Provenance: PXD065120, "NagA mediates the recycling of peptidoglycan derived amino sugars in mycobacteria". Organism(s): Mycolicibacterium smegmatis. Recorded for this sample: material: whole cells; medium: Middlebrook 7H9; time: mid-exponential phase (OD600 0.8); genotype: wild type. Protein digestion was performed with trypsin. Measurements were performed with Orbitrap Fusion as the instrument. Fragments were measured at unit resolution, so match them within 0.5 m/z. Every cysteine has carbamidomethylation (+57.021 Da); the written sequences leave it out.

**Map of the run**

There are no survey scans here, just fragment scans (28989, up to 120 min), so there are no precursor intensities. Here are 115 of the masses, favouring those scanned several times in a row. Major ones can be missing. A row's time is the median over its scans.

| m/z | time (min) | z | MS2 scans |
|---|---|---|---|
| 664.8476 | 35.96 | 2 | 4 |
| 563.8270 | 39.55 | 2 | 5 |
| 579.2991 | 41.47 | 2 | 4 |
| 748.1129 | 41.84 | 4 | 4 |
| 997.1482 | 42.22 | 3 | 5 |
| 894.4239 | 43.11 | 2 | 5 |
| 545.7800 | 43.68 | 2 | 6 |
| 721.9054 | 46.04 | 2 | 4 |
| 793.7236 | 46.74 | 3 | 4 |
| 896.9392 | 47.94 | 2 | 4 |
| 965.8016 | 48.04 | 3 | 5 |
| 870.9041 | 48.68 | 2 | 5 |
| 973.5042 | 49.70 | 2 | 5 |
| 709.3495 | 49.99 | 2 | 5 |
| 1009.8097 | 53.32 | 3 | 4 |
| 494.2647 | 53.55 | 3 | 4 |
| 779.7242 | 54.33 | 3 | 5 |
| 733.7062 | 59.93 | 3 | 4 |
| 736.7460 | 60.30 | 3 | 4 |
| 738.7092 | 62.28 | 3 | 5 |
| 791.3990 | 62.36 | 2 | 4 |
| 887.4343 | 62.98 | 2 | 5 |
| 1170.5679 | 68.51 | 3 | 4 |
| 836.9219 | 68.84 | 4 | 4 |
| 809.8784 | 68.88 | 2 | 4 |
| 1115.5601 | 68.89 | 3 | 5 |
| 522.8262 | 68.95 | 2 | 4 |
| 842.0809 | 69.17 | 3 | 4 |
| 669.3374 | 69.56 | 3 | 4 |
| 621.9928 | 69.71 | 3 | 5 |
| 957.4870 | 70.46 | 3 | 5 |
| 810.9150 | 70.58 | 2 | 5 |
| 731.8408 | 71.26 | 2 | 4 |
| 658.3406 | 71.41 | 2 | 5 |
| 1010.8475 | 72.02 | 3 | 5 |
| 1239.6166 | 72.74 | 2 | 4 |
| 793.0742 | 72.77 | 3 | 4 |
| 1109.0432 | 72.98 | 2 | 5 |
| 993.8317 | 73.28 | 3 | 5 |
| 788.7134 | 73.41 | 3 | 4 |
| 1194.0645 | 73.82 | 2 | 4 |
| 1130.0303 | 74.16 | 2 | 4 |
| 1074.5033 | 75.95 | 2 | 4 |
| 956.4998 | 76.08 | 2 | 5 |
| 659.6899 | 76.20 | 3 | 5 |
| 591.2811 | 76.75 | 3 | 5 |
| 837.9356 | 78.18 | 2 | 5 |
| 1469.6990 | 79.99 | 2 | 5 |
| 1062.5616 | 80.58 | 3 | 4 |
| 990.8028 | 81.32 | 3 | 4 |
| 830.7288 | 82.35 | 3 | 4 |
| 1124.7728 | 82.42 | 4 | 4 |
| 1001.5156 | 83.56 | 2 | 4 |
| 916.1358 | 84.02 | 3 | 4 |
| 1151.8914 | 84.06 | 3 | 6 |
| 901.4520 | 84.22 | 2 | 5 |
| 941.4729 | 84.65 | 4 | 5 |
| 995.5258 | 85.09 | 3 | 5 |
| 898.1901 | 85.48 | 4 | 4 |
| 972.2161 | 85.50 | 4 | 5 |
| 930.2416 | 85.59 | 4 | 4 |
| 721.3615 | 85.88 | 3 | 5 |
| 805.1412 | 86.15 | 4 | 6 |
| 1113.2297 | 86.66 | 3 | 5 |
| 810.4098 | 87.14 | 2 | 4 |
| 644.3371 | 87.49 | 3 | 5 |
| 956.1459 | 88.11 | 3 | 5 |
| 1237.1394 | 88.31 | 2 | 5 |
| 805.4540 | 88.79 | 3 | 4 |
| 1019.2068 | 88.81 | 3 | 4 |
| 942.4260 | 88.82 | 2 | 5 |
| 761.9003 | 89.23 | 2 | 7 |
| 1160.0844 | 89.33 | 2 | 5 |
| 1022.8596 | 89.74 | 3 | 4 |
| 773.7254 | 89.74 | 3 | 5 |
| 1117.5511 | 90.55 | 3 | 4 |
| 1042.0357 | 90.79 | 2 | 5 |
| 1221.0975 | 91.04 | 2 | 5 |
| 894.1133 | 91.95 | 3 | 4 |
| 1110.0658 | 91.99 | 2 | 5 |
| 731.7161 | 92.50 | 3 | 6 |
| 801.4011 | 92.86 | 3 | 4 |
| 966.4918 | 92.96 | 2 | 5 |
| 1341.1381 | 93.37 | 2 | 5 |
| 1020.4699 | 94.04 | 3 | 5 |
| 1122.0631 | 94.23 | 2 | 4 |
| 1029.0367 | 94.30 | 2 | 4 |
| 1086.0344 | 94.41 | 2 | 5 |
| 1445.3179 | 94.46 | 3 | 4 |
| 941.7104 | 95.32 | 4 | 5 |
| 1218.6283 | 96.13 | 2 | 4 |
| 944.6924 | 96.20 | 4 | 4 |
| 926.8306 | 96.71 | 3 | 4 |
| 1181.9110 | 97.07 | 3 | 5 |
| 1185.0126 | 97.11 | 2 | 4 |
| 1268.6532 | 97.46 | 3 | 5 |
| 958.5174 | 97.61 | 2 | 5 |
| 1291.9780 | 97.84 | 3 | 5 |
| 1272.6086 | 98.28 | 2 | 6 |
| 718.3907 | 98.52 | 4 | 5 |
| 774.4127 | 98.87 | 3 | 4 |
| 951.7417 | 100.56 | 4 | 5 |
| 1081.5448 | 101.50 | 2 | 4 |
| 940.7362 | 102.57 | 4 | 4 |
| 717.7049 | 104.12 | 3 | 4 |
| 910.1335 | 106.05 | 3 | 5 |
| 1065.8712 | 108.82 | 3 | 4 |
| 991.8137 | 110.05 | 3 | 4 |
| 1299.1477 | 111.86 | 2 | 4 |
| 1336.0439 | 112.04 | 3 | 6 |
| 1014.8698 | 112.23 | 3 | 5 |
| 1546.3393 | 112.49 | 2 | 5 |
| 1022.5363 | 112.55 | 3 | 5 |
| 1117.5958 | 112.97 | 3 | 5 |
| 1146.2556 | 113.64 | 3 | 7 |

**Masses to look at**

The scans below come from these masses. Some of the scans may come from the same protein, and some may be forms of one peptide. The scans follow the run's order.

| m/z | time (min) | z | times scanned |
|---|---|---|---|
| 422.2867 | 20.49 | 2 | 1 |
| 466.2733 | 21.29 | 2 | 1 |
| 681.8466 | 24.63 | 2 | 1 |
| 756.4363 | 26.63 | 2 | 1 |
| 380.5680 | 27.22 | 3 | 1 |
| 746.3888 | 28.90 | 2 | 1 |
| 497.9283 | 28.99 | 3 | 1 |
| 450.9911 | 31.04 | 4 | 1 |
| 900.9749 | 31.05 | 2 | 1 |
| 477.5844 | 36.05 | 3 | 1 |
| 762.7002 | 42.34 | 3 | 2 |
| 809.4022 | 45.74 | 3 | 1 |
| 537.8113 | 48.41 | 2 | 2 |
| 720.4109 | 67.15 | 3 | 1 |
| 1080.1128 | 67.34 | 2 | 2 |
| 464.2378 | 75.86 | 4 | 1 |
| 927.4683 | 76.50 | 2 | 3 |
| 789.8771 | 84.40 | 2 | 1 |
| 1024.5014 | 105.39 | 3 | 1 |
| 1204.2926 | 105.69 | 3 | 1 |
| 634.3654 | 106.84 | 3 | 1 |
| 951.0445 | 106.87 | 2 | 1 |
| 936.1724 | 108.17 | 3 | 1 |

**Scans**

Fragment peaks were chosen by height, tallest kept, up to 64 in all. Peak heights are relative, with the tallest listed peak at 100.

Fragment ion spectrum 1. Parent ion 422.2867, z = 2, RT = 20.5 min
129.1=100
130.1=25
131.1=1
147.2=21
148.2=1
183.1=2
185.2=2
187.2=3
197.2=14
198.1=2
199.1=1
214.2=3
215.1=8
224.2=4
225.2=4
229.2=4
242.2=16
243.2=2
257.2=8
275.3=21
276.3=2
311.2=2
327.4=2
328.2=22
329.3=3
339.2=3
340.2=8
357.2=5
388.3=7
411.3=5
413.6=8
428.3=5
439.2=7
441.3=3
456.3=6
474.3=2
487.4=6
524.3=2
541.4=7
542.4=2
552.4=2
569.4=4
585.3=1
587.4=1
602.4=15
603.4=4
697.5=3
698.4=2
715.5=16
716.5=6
Rank 1: KLDVIKK (very strong)
Explained peaks: 129.1 y1-H2O+, 147.2 y1+, 214.2 a2+, 224.2 b2-H2O+, 242.2 b2+, 257.2 y2-H2O+, 275.3 y2+, 339.2 b3-H2O+, 340.2 b3-NH3+, 357.2 b3+, 388.3 y3+, 413.6 precursor-H2O++, 428.3 a4+, 439.2 b4-NH3+, 456.3 b4+, 487.4 y4+, 541.4 a5+, 569.4 b5+, 602.4 y5+, 603.4 y5+ isotope, 715.5 y6+, 716.5 y6+ isotope

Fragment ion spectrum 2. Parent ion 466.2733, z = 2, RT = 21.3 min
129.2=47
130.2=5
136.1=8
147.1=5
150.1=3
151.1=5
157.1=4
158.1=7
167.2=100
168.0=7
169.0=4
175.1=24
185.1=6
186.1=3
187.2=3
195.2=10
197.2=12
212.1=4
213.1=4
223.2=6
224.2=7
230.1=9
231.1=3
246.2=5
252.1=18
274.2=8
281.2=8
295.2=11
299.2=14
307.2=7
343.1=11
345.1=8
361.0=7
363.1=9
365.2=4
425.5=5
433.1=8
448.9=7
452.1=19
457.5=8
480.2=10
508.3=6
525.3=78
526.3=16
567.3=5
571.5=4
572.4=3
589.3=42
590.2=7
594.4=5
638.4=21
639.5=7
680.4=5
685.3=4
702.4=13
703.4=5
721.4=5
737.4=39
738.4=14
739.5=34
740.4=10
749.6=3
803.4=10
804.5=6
Rank 1: KTIPM[Oxidation]AVR (very strong)
Explained peaks: 157.1 y1-H2O+, 158.1 y1-NH3+, 175.1 y1+, 212.1 b2-H2O+, 230.1 b2+, 274.2 y2+, 295.2 y5++, 343.1 b3+, 345.1 y3+, 589.3 y5+, 590.2 y5+ isotope, 685.3 y6-NH3+, 702.4 y6+, 703.4 y6+ isotope, 739.5 b7-H2O+, 803.4 y7+, 804.5 y7+ isotope

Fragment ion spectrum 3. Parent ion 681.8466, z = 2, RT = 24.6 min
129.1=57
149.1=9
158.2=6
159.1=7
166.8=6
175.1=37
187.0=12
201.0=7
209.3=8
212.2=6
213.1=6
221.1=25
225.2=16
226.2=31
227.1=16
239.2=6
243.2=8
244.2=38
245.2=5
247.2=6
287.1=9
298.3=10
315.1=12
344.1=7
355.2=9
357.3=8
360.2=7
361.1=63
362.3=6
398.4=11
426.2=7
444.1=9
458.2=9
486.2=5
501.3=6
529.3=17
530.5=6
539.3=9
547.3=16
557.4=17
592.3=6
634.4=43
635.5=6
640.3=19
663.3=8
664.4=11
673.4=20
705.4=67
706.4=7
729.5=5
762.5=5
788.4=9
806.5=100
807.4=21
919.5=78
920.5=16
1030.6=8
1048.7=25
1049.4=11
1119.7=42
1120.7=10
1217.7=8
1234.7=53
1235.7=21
Rank 1: SLREATDNTATLA (very strong)
Explained peaks: 201.0 b2+, 357.3 b3+, 458.2 a4+ or y5-H2O+, 486.2 b4+, 529.3 a5+, 539.3 b5-H2O+, 557.4 b5+, 640.3 b6-H2O+, 705.4 y7+, 706.4 y7+ isotope, 788.4 y8-H2O+, 806.5 y8+, 807.4 y8+ isotope

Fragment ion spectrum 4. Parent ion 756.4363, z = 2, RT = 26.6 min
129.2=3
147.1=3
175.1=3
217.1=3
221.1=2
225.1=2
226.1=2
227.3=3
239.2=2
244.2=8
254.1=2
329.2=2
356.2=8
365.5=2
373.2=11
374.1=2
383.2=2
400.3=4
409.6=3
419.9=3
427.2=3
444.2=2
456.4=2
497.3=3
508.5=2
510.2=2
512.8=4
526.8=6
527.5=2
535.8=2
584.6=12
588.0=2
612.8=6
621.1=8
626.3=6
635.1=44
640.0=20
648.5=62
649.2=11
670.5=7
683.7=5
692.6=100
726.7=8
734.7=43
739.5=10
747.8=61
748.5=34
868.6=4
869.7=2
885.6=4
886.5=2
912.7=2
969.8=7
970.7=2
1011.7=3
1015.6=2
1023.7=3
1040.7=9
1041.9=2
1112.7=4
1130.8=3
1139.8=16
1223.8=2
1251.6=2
Rank 1: TDRVATIQLNRPK (very strong)
Explained peaks: 129.2 y1-H2O+, 147.1 y1+, 217.1 b2+, 227.3 y2-NH3+, 244.2 y2+, 356.2 b3-NH3+, 373.2 b3+, 374.1 b3+ isotope, 400.3 y3+, 497.3 y4-NH3+, 635.1 b11++, 648.5 y11++, 739.5 b7-H2O+, 747.8 precursor-H2O++, 885.6 b8+, 886.5 b8+ isotope, 969.8 y8+, 1023.7 y9-NH3+, 1040.7 y9+, 1041.9 y9+ isotope, 1112.7 b10+, 1139.8 y10+

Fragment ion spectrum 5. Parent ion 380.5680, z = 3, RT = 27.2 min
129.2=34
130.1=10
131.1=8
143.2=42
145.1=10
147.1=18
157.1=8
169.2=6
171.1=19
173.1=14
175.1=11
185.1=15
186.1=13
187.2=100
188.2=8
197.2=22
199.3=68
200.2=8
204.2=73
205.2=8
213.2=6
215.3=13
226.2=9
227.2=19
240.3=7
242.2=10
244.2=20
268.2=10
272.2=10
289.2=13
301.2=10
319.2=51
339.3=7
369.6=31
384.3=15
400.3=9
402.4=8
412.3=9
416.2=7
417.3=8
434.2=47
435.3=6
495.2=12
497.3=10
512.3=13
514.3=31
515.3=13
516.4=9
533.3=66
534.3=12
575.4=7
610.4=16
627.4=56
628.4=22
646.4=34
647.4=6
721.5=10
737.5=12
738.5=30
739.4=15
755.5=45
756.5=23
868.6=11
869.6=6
Against scan 4, the neutral mass is about 372.18 Da lighter. Recurring here: that scan's y1+, y2+ and y3+.
Rank 1: VATIQLNRPK (very strong)
Explained peaks: 129.2 y1-H2O+, 143.2 a2+, 147.1 y1+, 171.1 b2+, 226.2 y2-H2O+, 227.2 y2-NH3+, 244.2 y2+, 272.2 b3+, 400.3 y3+, 497.3 b9++ or y4-NH3+, 514.3 y4+, 515.3 y4+ isotope, 610.4 y5-NH3+, 627.4 y5+, 628.4 y5+ isotope, 755.5 y6+, 756.5 y6+ isotope, 868.6 y7+, 869.6 y7+ isotope

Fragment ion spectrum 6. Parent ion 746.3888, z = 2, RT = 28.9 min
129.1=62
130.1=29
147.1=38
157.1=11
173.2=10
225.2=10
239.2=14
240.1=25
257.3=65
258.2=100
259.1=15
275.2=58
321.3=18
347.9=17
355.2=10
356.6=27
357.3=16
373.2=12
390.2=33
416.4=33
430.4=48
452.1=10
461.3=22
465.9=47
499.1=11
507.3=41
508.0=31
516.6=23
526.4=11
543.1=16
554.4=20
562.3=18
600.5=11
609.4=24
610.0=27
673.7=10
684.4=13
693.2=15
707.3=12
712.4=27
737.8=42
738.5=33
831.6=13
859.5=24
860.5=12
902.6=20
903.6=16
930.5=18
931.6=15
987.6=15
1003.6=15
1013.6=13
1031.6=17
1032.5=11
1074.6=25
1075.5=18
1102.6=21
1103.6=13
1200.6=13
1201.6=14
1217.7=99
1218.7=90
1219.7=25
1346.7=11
Rank 1: RLFHSAFATADQK (very strong)
Explained peaks: 129.1 a1+ or y1-H2O+, 147.1 y1+, 257.3 y2-H2O+, 258.2 y2-NH3+, 275.2 y2+, 373.2 y3-NH3+, 390.2 y3+, 430.4 b7++, 461.3 y4+, 465.9 b8++, 526.4 a4+, 554.4 b4+, 562.3 y5+, 609.4 b11++, 684.4 a6+, 712.4 b6+, 737.8 precursor-H2O++, 859.5 b7+, 860.5 b7+ isotope, 902.6 a8+, 930.5 b8+, 1013.6 b9-H2O+, 1031.6 b9+, 1032.5 b9+ isotope, 1074.6 a10+, 1075.5 y10+, 1102.6 b10+, 1103.6 b10+ isotope, 1200.6 b11-NH3+, 1217.7 b11+, 1218.7 b11+ isotope

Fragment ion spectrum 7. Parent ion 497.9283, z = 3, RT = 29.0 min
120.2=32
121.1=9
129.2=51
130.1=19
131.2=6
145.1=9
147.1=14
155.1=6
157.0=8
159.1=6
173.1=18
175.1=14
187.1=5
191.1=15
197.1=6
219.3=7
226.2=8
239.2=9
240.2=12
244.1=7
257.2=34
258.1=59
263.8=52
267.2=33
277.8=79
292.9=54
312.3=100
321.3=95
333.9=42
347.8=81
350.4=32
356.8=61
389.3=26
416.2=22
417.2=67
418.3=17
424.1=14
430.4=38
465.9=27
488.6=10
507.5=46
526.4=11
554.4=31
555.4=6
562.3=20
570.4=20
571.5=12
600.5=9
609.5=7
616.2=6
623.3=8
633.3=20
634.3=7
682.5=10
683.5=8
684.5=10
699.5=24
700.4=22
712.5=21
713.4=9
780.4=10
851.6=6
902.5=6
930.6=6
The same neutral mass as scan 6, in a different charge state and at about the same time. Shared peaks include scan 6's b4+, b6+, b7++, b8+, b8++, b11++, y1+ and y5+.
Rank 1: RLFHSAFATADQK (very strong)
Explained peaks: 120.2 imm(F), 129.2 a1+ or y1-H2O+, 147.1 y1+, 257.2 y2-H2O+, 277.8 b4++, 321.3 b5++, 347.8 b6-H2O++, 356.8 b6++, 389.3 a3+, 417.2 b3+, 418.3 b3+ isotope, 430.4 b7++, 465.9 b8++, 507.5 b9-H2O++, 554.4 b4+, 555.4 b4+ isotope, 562.3 y5+, 600.5 b11-H2O++, 609.5 b11++, 616.2 y6-NH3+, 623.3 b5-H2O+, 633.3 y6+, 634.3 y6+ isotope, 712.5 b6+, 713.4 b6+ isotope, 780.4 y7+, 851.6 y8+, 930.6 b8+

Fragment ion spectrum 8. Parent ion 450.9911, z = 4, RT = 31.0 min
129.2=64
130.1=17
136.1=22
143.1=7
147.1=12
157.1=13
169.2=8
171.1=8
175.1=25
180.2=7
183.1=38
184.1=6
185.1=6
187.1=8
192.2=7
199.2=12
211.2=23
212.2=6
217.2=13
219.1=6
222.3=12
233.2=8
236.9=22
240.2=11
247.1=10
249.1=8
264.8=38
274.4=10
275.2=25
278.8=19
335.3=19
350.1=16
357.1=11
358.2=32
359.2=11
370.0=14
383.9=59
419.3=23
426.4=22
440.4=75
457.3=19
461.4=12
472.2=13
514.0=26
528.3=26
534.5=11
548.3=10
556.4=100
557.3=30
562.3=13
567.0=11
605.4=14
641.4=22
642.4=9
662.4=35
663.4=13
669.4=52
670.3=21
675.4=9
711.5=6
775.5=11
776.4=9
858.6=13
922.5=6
Rank 1: FRDHIPLM[Oxidation]IGGSGEKK (very strong)
Explained peaks: 129.2 y1-H2O+, 147.1 y1+, 275.2 y2+, 278.8 b4++, 335.3 b5++, 383.9 b6++, 419.3 b3+, 440.4 b7++, 461.4 y4+, 514.0 b8++, 528.3 a4+, 548.3 y5+, 556.4 b4+, 557.3 b4+ isotope, 567.0 y11++, 605.4 y6+, 641.4 a5+, 662.4 y7+, 663.4 y7+ isotope, 669.4 b5+, 670.3 b5+ isotope, 775.5 y8+, 922.5 y9+

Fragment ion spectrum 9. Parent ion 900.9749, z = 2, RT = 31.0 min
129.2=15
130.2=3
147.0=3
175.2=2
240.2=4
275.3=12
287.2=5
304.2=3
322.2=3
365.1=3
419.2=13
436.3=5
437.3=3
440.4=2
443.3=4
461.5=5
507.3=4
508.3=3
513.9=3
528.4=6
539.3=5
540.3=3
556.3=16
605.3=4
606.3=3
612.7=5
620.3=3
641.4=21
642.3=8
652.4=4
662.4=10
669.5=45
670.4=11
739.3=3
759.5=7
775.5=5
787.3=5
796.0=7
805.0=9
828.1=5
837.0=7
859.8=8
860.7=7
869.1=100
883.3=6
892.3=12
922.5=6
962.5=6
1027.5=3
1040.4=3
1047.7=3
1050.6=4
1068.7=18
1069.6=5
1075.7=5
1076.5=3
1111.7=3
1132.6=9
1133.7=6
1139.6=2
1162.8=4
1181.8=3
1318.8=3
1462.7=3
Same neutral mass as scan 8, in a different charge state and at about the same time. Shared peaks include scan 8's b3+, b4+, b5+, y2+, y6+, y7+, y8+ and y9+.
Rank 1: FRDHIPLM[Oxidation]IGGSGEKK (very strong)
Explained peaks: 129.2 y1-H2O+, 275.3 y2+, 287.2 b2-NH3+, 304.2 b2+, 419.2 b3+, 443.3 y4-H2O+, 528.4 a4+, 539.3 b4-NH3+, 556.3 b4+, 605.3 y6+, 641.4 a5+, 652.4 b5-NH3+, 662.4 y7+, 669.5 b5+, 670.4 b5+ isotope, 775.5 y8+, 892.3 precursor-H2O++, 922.5 y9+, 1111.7 a9+, 1132.6 y11+, 1133.7 y11+ isotope, 1139.6 b9+

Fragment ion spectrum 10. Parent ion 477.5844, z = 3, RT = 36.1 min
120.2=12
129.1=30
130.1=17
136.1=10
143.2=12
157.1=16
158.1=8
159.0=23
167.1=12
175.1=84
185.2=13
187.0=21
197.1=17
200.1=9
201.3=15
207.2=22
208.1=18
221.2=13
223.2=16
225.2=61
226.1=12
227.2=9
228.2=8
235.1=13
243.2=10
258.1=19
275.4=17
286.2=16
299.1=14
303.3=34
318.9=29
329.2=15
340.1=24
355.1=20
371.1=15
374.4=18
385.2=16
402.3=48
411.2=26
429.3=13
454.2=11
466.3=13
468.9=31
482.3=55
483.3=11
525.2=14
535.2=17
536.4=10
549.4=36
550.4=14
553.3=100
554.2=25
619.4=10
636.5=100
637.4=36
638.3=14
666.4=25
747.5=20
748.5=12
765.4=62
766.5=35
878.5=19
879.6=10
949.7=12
Rank 1: SHDAAALESFVKR (very strong)
Explained peaks: 120.2 imm(F), 157.1 y1-H2O+, 175.1 y1+, 197.1 a2+, 225.2 b2+, 275.4 y4++, 286.2 y2-NH3+, 303.3 y2+, 318.9 y5++, 340.1 b3+, 402.3 y3+, 411.2 b4+, 454.2 a5+, 482.3 b5+, 483.3 b5+ isotope, 535.2 b6-H2O+, 549.4 y4+, 550.4 y4+ isotope, 553.3 b6+, 554.2 b6+ isotope, 619.4 y5-NH3+, 636.5 y5+, 637.4 y5+ isotope, 666.4 b7+, 765.4 y6+, 766.5 y6+ isotope, 878.5 y7+, 879.6 y7+ isotope, 949.7 y8+

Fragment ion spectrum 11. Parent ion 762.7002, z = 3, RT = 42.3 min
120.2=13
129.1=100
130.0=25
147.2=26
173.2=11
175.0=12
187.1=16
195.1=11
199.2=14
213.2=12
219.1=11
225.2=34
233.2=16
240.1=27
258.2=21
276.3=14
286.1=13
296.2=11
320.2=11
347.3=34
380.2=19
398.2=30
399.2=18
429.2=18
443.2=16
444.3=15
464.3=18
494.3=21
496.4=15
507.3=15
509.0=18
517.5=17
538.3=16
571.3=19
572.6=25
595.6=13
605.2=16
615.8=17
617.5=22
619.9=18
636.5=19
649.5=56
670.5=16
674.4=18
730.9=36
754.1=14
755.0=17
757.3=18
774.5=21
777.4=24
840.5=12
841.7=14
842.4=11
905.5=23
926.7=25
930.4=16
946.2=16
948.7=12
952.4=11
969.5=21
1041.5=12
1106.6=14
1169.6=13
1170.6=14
Rank 1: LFHSAFATADQKEGM[Oxidation]AAFAEK (very strong)
Explained peaks: 120.2 imm(F), 129.1 y1-H2O+, 147.2 y1+, 233.2 a2+, 258.2 y2-H2O+, 276.3 y2+, 347.3 y3+, 398.2 b3+, 494.3 y4+, 595.6 b11++, 636.5 y6+, 774.5 b7+, 840.5 y8+, 952.4 y9-NH3+, 969.5 y9+

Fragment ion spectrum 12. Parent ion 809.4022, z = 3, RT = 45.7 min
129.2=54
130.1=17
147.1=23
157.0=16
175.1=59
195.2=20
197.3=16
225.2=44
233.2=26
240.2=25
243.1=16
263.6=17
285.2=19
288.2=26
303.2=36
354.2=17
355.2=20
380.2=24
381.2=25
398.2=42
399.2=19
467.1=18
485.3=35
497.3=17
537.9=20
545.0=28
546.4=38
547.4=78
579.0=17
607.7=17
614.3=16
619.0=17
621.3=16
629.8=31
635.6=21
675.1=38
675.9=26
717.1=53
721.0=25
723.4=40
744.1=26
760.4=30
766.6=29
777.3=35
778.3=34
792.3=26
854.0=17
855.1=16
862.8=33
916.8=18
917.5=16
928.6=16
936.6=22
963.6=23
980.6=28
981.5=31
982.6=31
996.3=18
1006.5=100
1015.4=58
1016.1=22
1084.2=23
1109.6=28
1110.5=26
Against scan 11, the neutral mass is about 140.11 Da heavier. Shared peaks include that scan's b3+. Shifted by that mass: scan 11's y8+ to 980.6 (y9+ here), y9+ to 1109.6 (y10+ here).
Rank 1: LFHSAFATADQKEGMAAFAEKR (strong)
Explained peaks: 175.1 y1+, 233.2 a2+, 303.2 y2+, 380.2 b3-H2O+, 398.2 b3+, 485.3 b4+, 792.3 y7+, 862.8 y16++, 980.6 y9+, 1015.4 y19++, 1109.6 y10+

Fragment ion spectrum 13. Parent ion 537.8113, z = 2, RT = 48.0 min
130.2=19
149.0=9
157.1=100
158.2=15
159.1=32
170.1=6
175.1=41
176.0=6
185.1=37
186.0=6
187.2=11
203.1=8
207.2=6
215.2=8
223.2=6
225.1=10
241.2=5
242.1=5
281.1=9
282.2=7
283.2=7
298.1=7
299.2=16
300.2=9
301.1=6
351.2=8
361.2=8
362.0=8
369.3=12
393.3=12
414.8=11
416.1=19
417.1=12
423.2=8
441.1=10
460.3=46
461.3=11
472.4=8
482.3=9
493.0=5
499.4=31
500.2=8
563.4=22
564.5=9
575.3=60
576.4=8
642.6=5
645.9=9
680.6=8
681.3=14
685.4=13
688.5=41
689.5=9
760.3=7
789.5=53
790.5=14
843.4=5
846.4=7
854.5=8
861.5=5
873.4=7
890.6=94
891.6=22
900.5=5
Rank 1: AITTLDVVSR (very strong)
Explained peaks: 157.1 a2+, 175.1 y1+, 185.1 b2+, 361.2 y3+, 369.3 b4-H2O+, 460.3 y4+, 461.3 y4+ isotope, 482.3 b5-H2O+, 575.3 y5+, 576.4 y5+ isotope, 688.5 y6+, 689.5 y6+ isotope, 789.5 y7+, 790.5 y7+ isotope, 873.4 y8-NH3+, 890.6 y8+, 891.6 y8+ isotope, 900.5 b9+

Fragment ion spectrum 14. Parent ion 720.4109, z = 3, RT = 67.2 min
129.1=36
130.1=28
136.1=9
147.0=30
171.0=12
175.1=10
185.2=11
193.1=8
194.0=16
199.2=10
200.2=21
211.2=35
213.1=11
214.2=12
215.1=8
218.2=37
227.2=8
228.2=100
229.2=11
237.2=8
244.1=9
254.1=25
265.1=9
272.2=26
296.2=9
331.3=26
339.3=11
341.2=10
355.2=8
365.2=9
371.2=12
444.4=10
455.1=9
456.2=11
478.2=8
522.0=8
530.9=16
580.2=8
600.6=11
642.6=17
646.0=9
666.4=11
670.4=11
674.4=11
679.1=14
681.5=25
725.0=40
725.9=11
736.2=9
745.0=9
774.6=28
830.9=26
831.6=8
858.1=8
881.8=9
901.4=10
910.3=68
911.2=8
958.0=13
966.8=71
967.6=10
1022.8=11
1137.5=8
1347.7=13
Rank 1: VQLGTLVTGNTYRNPTLLAK (very strong)
Explained peaks: 129.1 y1-H2O+, 136.1 imm(Y), 147.0 y1+, 200.2 a2+ or y2-H2O+, 211.2 b2-NH3+, 218.2 y2+, 228.2 b2+, 331.3 y3+, 341.2 b3+, 444.4 y4+, 642.6 y6+, 646.0 y11++, 674.4 y12++, 725.0 y13++, 774.6 y14++, 830.9 y15++, 881.8 y16++, 910.3 y17++, 966.8 y18++, 1347.7 y12+

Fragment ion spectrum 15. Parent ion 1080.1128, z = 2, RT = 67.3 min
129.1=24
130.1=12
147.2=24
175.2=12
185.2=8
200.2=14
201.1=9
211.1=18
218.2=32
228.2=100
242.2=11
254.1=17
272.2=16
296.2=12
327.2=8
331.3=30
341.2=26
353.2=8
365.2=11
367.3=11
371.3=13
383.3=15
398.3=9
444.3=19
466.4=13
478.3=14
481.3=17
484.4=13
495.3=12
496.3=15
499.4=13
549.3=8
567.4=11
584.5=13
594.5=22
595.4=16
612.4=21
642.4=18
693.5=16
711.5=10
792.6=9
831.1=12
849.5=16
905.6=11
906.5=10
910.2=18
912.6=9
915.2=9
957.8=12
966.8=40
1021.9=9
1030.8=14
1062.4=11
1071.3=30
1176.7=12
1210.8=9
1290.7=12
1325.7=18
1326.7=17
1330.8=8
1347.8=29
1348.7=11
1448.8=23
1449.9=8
Same neutral mass as scan 14, in a different charge state and at about the same time. Shared peaks include that scan's y2+, y3+, y4+, y6+, y12+, y15++, y17++ and y18++.
Rank 1: VQLGTLVTGNTYRNPTLLAK (very strong)
Explained peaks: 129.1 y1-H2O+, 147.2 y1+, 200.2 a2+ or y2-H2O+, 211.1 b2-NH3+, 218.2 y2+, 228.2 b2+, 331.3 y3+, 341.2 b3+, 398.3 b4+, 444.3 y4+, 481.3 b5-H2O+, 499.4 b5+, 584.5 a6+, 594.5 b6-H2O+, 612.4 b6+, 642.4 y6+, 693.5 b7-H2O+, 711.5 b7+, 831.1 y15++, 910.2 y17++, 912.6 y8+, 915.2 b17++, 966.8 y18++, 1030.8 y19++, 1071.3 precursor-H2O++, 1176.7 y10+, 1290.7 y11+, 1330.8 y12-NH3+, 1347.8 y12+, 1348.7 y12+ isotope, 1448.8 y13+, 1449.9 y13+ isotope

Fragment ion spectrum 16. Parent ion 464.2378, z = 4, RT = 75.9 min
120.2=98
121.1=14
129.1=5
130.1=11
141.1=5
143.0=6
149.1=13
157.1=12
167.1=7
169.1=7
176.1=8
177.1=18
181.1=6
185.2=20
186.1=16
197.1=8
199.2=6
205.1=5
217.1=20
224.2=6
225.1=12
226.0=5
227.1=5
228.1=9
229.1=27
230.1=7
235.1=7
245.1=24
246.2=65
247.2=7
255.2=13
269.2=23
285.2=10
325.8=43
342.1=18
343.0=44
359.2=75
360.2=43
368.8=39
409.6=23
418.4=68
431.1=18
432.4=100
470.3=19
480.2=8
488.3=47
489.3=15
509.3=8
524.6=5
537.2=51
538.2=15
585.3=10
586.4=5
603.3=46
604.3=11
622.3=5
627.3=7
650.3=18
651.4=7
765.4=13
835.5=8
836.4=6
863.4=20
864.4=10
Rank 1: HFDHLNVIAGFDELAR (very strong)
Explained peaks: 120.2 imm(F), 143.0 b2++, 157.1 y1-H2O+, 228.1 y2-H2O+, 246.2 y2+, 269.2 b4++, 285.2 b2+, 325.8 b5++, 359.2 y3+, 368.8 b10+++, 432.4 b7++, 470.3 y4-H2O+, 488.3 y4+, 489.3 y4+ isotope, 509.3 a4+, 537.2 b4+, 538.2 b4+ isotope, 585.3 y5-H2O+, 603.3 y5+, 604.3 y5+ isotope, 622.3 a5+, 650.3 b5+, 651.4 b5+ isotope, 863.4 b7+, 864.4 b7+ isotope

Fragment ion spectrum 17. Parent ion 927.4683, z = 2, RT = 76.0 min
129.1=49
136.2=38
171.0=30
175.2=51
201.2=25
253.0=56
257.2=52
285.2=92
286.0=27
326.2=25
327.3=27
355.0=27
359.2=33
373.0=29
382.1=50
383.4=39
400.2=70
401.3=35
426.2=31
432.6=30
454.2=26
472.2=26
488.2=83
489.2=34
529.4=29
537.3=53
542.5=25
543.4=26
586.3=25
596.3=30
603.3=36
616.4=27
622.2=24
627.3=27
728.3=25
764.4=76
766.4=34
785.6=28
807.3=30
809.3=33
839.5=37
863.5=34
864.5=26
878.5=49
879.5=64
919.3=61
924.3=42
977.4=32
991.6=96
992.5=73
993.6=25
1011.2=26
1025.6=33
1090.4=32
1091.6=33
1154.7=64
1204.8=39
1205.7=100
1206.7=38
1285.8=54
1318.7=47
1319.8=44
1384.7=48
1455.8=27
The same neutral mass as scan 16, in a different charge state and at about the same time. Recurring here: scan 16's b2+, b4+, b7+, y3+ and y4+.
Rank 1: HFDHLNVIAGFDELAR (very strong)
Explained peaks: 175.2 y1+, 257.2 a2+, 285.2 b2+, 359.2 y3+, 382.1 b3-H2O+, 400.2 b3+, 488.2 y4+, 489.2 y4+ isotope, 537.3 b4+, 586.3 y5-NH3+, 603.3 y5+ or y11++, 622.2 a5+, 728.3 y13++, 764.4 b6+, 785.6 y14++, 807.3 y7+, 863.5 b7+, 878.5 y8+, 991.6 y9+, 992.5 y9+ isotope, 1204.8 y11+

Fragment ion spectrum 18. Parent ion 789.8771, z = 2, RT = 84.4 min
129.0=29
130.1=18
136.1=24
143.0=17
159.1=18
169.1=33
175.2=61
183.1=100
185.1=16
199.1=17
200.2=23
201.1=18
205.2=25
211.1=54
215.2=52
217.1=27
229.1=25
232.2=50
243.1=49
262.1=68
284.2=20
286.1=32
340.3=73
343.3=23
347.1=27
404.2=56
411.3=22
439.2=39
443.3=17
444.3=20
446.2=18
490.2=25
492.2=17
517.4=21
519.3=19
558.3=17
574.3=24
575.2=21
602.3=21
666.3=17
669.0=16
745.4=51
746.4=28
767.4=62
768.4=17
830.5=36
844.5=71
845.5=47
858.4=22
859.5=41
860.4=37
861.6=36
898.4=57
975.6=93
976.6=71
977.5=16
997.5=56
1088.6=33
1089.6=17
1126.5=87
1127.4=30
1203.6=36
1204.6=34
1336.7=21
Rank 1: IEPIEVMTFDGDGR (very strong)
Explained peaks: 175.2 y1+, 215.2 a2+, 232.2 y2+, 243.1 b2+, 340.3 b3+, 347.1 y3+, 404.2 y4+, 519.3 y5+, 666.3 y6+, 669.0 y12++, 767.4 y7+, 768.4 y7+ isotope, 898.4 y8+, 997.5 y9+, 1126.5 y10+, 1127.4 y10+ isotope, 1336.7 y12+

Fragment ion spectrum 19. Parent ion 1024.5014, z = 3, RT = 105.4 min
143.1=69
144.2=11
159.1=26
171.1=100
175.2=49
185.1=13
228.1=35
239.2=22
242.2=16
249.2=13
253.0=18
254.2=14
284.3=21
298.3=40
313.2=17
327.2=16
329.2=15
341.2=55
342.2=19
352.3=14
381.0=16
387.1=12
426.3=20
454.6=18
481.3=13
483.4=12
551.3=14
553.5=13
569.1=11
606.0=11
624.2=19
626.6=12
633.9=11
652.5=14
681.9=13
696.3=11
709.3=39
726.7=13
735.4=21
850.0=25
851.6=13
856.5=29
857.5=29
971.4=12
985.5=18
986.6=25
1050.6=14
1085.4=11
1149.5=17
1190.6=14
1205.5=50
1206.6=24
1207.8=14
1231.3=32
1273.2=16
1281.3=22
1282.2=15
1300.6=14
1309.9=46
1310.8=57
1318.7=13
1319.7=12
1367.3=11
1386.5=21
Rank 1: AVLGLGTGWFELEHDQLGYEFGTFTQR (very strong)
Explained peaks: 143.1 a2+, 159.1 imm(W), 171.1 b2+, 175.2 y1+, 284.3 b3+, 313.2 a4+, 341.2 b4+, 387.1 y3-NH3+, 426.3 a5+, 483.4 a6+, 551.3 y4+, 652.5 y5+, 709.3 y6+, 850.0 y14++, 856.5 y7+, 971.4 y16++, 985.5 y8+, 1205.5 y10+, 1206.6 y10+ isotope, 1281.3 y21++, 1300.6 y22-H2O++ or y11-H2O+, 1309.9 y22++, 1318.7 y11+, 1319.7 y11+ isotope

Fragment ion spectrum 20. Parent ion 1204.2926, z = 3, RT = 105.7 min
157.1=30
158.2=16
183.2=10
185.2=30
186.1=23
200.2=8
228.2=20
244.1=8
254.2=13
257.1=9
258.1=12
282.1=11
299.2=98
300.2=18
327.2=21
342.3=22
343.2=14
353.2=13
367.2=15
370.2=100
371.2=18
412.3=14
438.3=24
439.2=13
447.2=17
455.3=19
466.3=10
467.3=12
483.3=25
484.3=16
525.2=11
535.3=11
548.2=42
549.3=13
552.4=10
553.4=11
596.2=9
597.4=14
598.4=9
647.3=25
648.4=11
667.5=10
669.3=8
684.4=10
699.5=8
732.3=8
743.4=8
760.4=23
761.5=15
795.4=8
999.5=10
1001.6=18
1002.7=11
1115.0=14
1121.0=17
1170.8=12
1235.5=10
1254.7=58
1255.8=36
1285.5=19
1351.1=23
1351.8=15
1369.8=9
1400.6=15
Rank 1: ALNALNSQVMTEVTAAAAELDKDPGVGAIIVTGNEK (very strong)
Explained peaks: 157.1 a2+, 185.2 b2+, 282.1 b3-NH3+, 299.2 b3+, 353.2 b4-NH3+, 370.2 b4+, 371.2 b4+ isotope, 447.2 y4+, 455.3 a5+, 466.3 b5-NH3+, 483.3 b5+, 548.2 y5+, 549.3 y5+ isotope, 597.4 b6+, 647.3 y6+, 648.4 y6+ isotope, 684.4 b7+, 743.4 y7-NH3+, 760.4 y7+, 795.4 b8-NH3+, 1001.6 y10+, 1002.7 y10+ isotope, 1254.7 y13+, 1255.8 y13+ isotope, 1285.5 y26++, 1369.8 y14+

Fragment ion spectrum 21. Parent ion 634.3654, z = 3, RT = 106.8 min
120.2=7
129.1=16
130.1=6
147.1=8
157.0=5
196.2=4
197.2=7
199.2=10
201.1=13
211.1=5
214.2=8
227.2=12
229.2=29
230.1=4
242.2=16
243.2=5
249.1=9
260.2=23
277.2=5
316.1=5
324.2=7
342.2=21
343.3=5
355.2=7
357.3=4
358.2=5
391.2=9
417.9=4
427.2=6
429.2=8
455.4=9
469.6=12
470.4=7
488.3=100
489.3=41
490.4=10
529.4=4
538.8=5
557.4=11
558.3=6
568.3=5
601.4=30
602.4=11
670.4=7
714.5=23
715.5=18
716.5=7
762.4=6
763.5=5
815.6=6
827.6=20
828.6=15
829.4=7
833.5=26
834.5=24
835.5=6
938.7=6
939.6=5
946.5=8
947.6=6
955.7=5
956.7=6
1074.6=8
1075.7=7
Rank 1: FEKLDEALQIILPMLK (very strong)
Explained peaks: 129.1 y1-H2O+, 147.1 y1+, 196.2 y3++, 242.2 y2-H2O+, 249.1 a2+, 260.2 y2+, 277.2 b2+, 391.2 y3+, 488.3 y4+, 489.3 y4+ isotope, 601.4 y5+, 602.4 y5+ isotope, 714.5 y6+, 762.4 b6+, 827.6 y7+, 833.5 b7+, 946.5 b8+, 955.7 y8+, 1074.6 b9+

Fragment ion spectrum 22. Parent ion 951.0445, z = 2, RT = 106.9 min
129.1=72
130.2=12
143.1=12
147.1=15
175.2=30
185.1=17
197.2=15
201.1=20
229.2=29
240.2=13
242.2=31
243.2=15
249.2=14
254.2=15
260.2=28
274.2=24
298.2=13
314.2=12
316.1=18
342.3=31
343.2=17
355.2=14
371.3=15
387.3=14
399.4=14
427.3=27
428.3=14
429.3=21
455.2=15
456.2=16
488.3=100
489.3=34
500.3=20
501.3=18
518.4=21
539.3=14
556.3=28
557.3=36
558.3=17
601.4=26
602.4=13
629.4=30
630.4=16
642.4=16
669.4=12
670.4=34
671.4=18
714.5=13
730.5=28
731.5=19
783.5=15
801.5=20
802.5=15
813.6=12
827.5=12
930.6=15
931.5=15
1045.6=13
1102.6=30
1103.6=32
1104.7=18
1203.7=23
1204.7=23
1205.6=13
Same neutral mass as scan 21, in a different charge state and at about the same time. The peaks in common include scan 21's y1+, y2+, y4+, y5+, y6+ and y7+.
Rank 1: FEKLDEALQIILPMLK (strong)
Explained peaks: 129.1 y1-H2O+, 147.1 y1+, 242.2 y2-H2O+, 249.2 a2+, 260.2 y2+, 387.3 b3-H2O+, 488.3 y4+, 489.3 y4+ isotope, 500.3 b4-H2O+, 518.4 b4+, 601.4 y5+, 602.4 y5+ isotope, 714.5 y6+, 827.5 y7+

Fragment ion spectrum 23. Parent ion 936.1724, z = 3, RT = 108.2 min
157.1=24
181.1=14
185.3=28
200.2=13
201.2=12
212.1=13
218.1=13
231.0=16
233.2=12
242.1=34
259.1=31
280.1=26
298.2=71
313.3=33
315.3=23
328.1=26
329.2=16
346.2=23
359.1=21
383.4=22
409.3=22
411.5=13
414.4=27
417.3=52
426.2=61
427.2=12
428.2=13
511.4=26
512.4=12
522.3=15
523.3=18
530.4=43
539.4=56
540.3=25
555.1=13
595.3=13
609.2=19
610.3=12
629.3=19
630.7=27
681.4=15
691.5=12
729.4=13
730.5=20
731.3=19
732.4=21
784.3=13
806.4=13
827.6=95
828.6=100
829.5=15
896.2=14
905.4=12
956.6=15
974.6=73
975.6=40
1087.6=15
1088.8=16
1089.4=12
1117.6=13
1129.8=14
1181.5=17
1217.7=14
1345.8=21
Rank 1: LALQIPNFSYGTGVEELFPTVIAQAK (very strong)
Explained peaks: 157.1 a2+, 185.3 b2+, 218.1 y2+, 298.2 b3+, 315.3 y6++, 346.2 y3+, 409.3 b4-NH3+, 414.4 y8++, 417.3 y4+, 426.2 b4+, 427.2 b4+ isotope, 511.4 a5+, 530.4 y5+, 539.4 b5+, 540.3 b5+ isotope, 629.3 y6+, 730.5 y7+, 732.4 b7-H2O+, 827.6 y8+, 956.6 y9-H2O+ or a9+, 974.6 y9+, 975.6 y9+ isotope, 1087.6 y10+, 1345.8 y12+

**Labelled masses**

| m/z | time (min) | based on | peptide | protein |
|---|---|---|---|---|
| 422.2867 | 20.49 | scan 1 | KLDVIKK | Luciferase-like oxidoreductase (I7FMR4) |
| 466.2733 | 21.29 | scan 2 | KTIPM[Oxidation]AVR | Luciferase-like oxidoreductase (I7FMR4) |
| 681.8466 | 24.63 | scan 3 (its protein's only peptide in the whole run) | SLREATDNTATLA | Conserved domain protein (A0QNE8) (rests on one peptide) |
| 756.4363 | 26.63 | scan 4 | TDRVATIQLNRPK | Probable enoyl-CoA hydratase echA8 (A0R2Y5) |
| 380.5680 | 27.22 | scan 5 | VATIQLNRPK | Probable enoyl-CoA hydratase echA8 (A0R2Y5) |
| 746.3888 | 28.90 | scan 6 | RLFHSAFATADQK | Probable enoyl-CoA hydratase echA8 (A0R2Y5) |
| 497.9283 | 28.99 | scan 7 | RLFHSAFATADQK | Probable enoyl-CoA hydratase echA8 (A0R2Y5) |
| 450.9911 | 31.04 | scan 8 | FRDHIPLM[Oxidation]IGGSGEKK | Luciferase-like oxidoreductase (I7FMR4) |
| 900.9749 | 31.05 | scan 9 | FRDHIPLM[Oxidation]IGGSGEKK | Luciferase-like oxidoreductase (I7FMR4) |
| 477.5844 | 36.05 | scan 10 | SHDAAALESFVKR | Steroid Delta-isomerase (I7GF19) |
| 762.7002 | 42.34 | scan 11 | LFHSAFATADQKEGM[Oxidation]AAFAEK | Probable enoyl-CoA hydratase echA8 (A0R2Y5) |
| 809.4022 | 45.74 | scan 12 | LFHSAFATADQKEGMAAFAEKR | Probable enoyl-CoA hydratase echA8 (A0R2Y5) |
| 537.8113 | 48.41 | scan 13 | AITTLDVVSR | Luciferase-like oxidoreductase (I7FMR4) |
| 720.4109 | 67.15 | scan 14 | VQLGTLVTGNTYRNPTLLAK | Luciferase-like oxidoreductase (I7FMR4) |
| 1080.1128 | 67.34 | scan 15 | VQLGTLVTGNTYRNPTLLAK | Luciferase-like oxidoreductase (I7FMR4) |
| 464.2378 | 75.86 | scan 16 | HFDHLNVIAGFDELAR | Luciferase-like oxidoreductase (I7FMR4) |
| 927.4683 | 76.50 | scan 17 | HFDHLNVIAGFDELAR | Luciferase-like oxidoreductase (I7FMR4) |
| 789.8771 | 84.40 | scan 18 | IEPIEVMTFDGDGR | Steroid Delta-isomerase (I7GF19) |
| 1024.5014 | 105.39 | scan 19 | AVLGLGTGWFELEHDQLGYEFGTFTQR | Luciferase-like oxidoreductase (I7FMR4) |
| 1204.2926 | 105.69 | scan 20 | ALNALNSQVMTEVTAAAAELDKDPGVGAIIVTGNEK | Probable enoyl-CoA hydratase echA8 (A0R2Y5) |
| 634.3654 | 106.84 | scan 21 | FEKLDEALQIILPMLK | Luciferase-like oxidoreductase (I7FMR4) |
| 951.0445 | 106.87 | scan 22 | FEKLDEALQIILPMLK | Luciferase-like oxidoreductase (I7FMR4) |
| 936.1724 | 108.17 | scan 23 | LALQIPNFSYGTGVEELFPTVIAQAK | Luciferase-like oxidoreductase (I7FMR4) |

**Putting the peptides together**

- Scans 1, 2, 8, 9, 13, 14, 15, 16, 17, 19, 21, 22 and 23: 9 peptides of Luciferase-like oxidoreductase (MSMEI_3535, I7FMR4). These scans cover residues 5-30, 76-105, 108-150 and 172-217 of its 309 residues.
- Scans 4, 5, 6, 7, 11, 12 and 20: 6 peptides of Probable enoyl-CoA hydratase echA8 (MSMEG_5277, A0R2Y5). These scans cover residues 12-60 and 229-251 of its 258 residues.
- Scans 10 and 18: 2 peptides of Steroid Delta-isomerase (MSMEI_5120, I7GF19). These scans cover residues 2-14 and 95-108 of its 124 residues.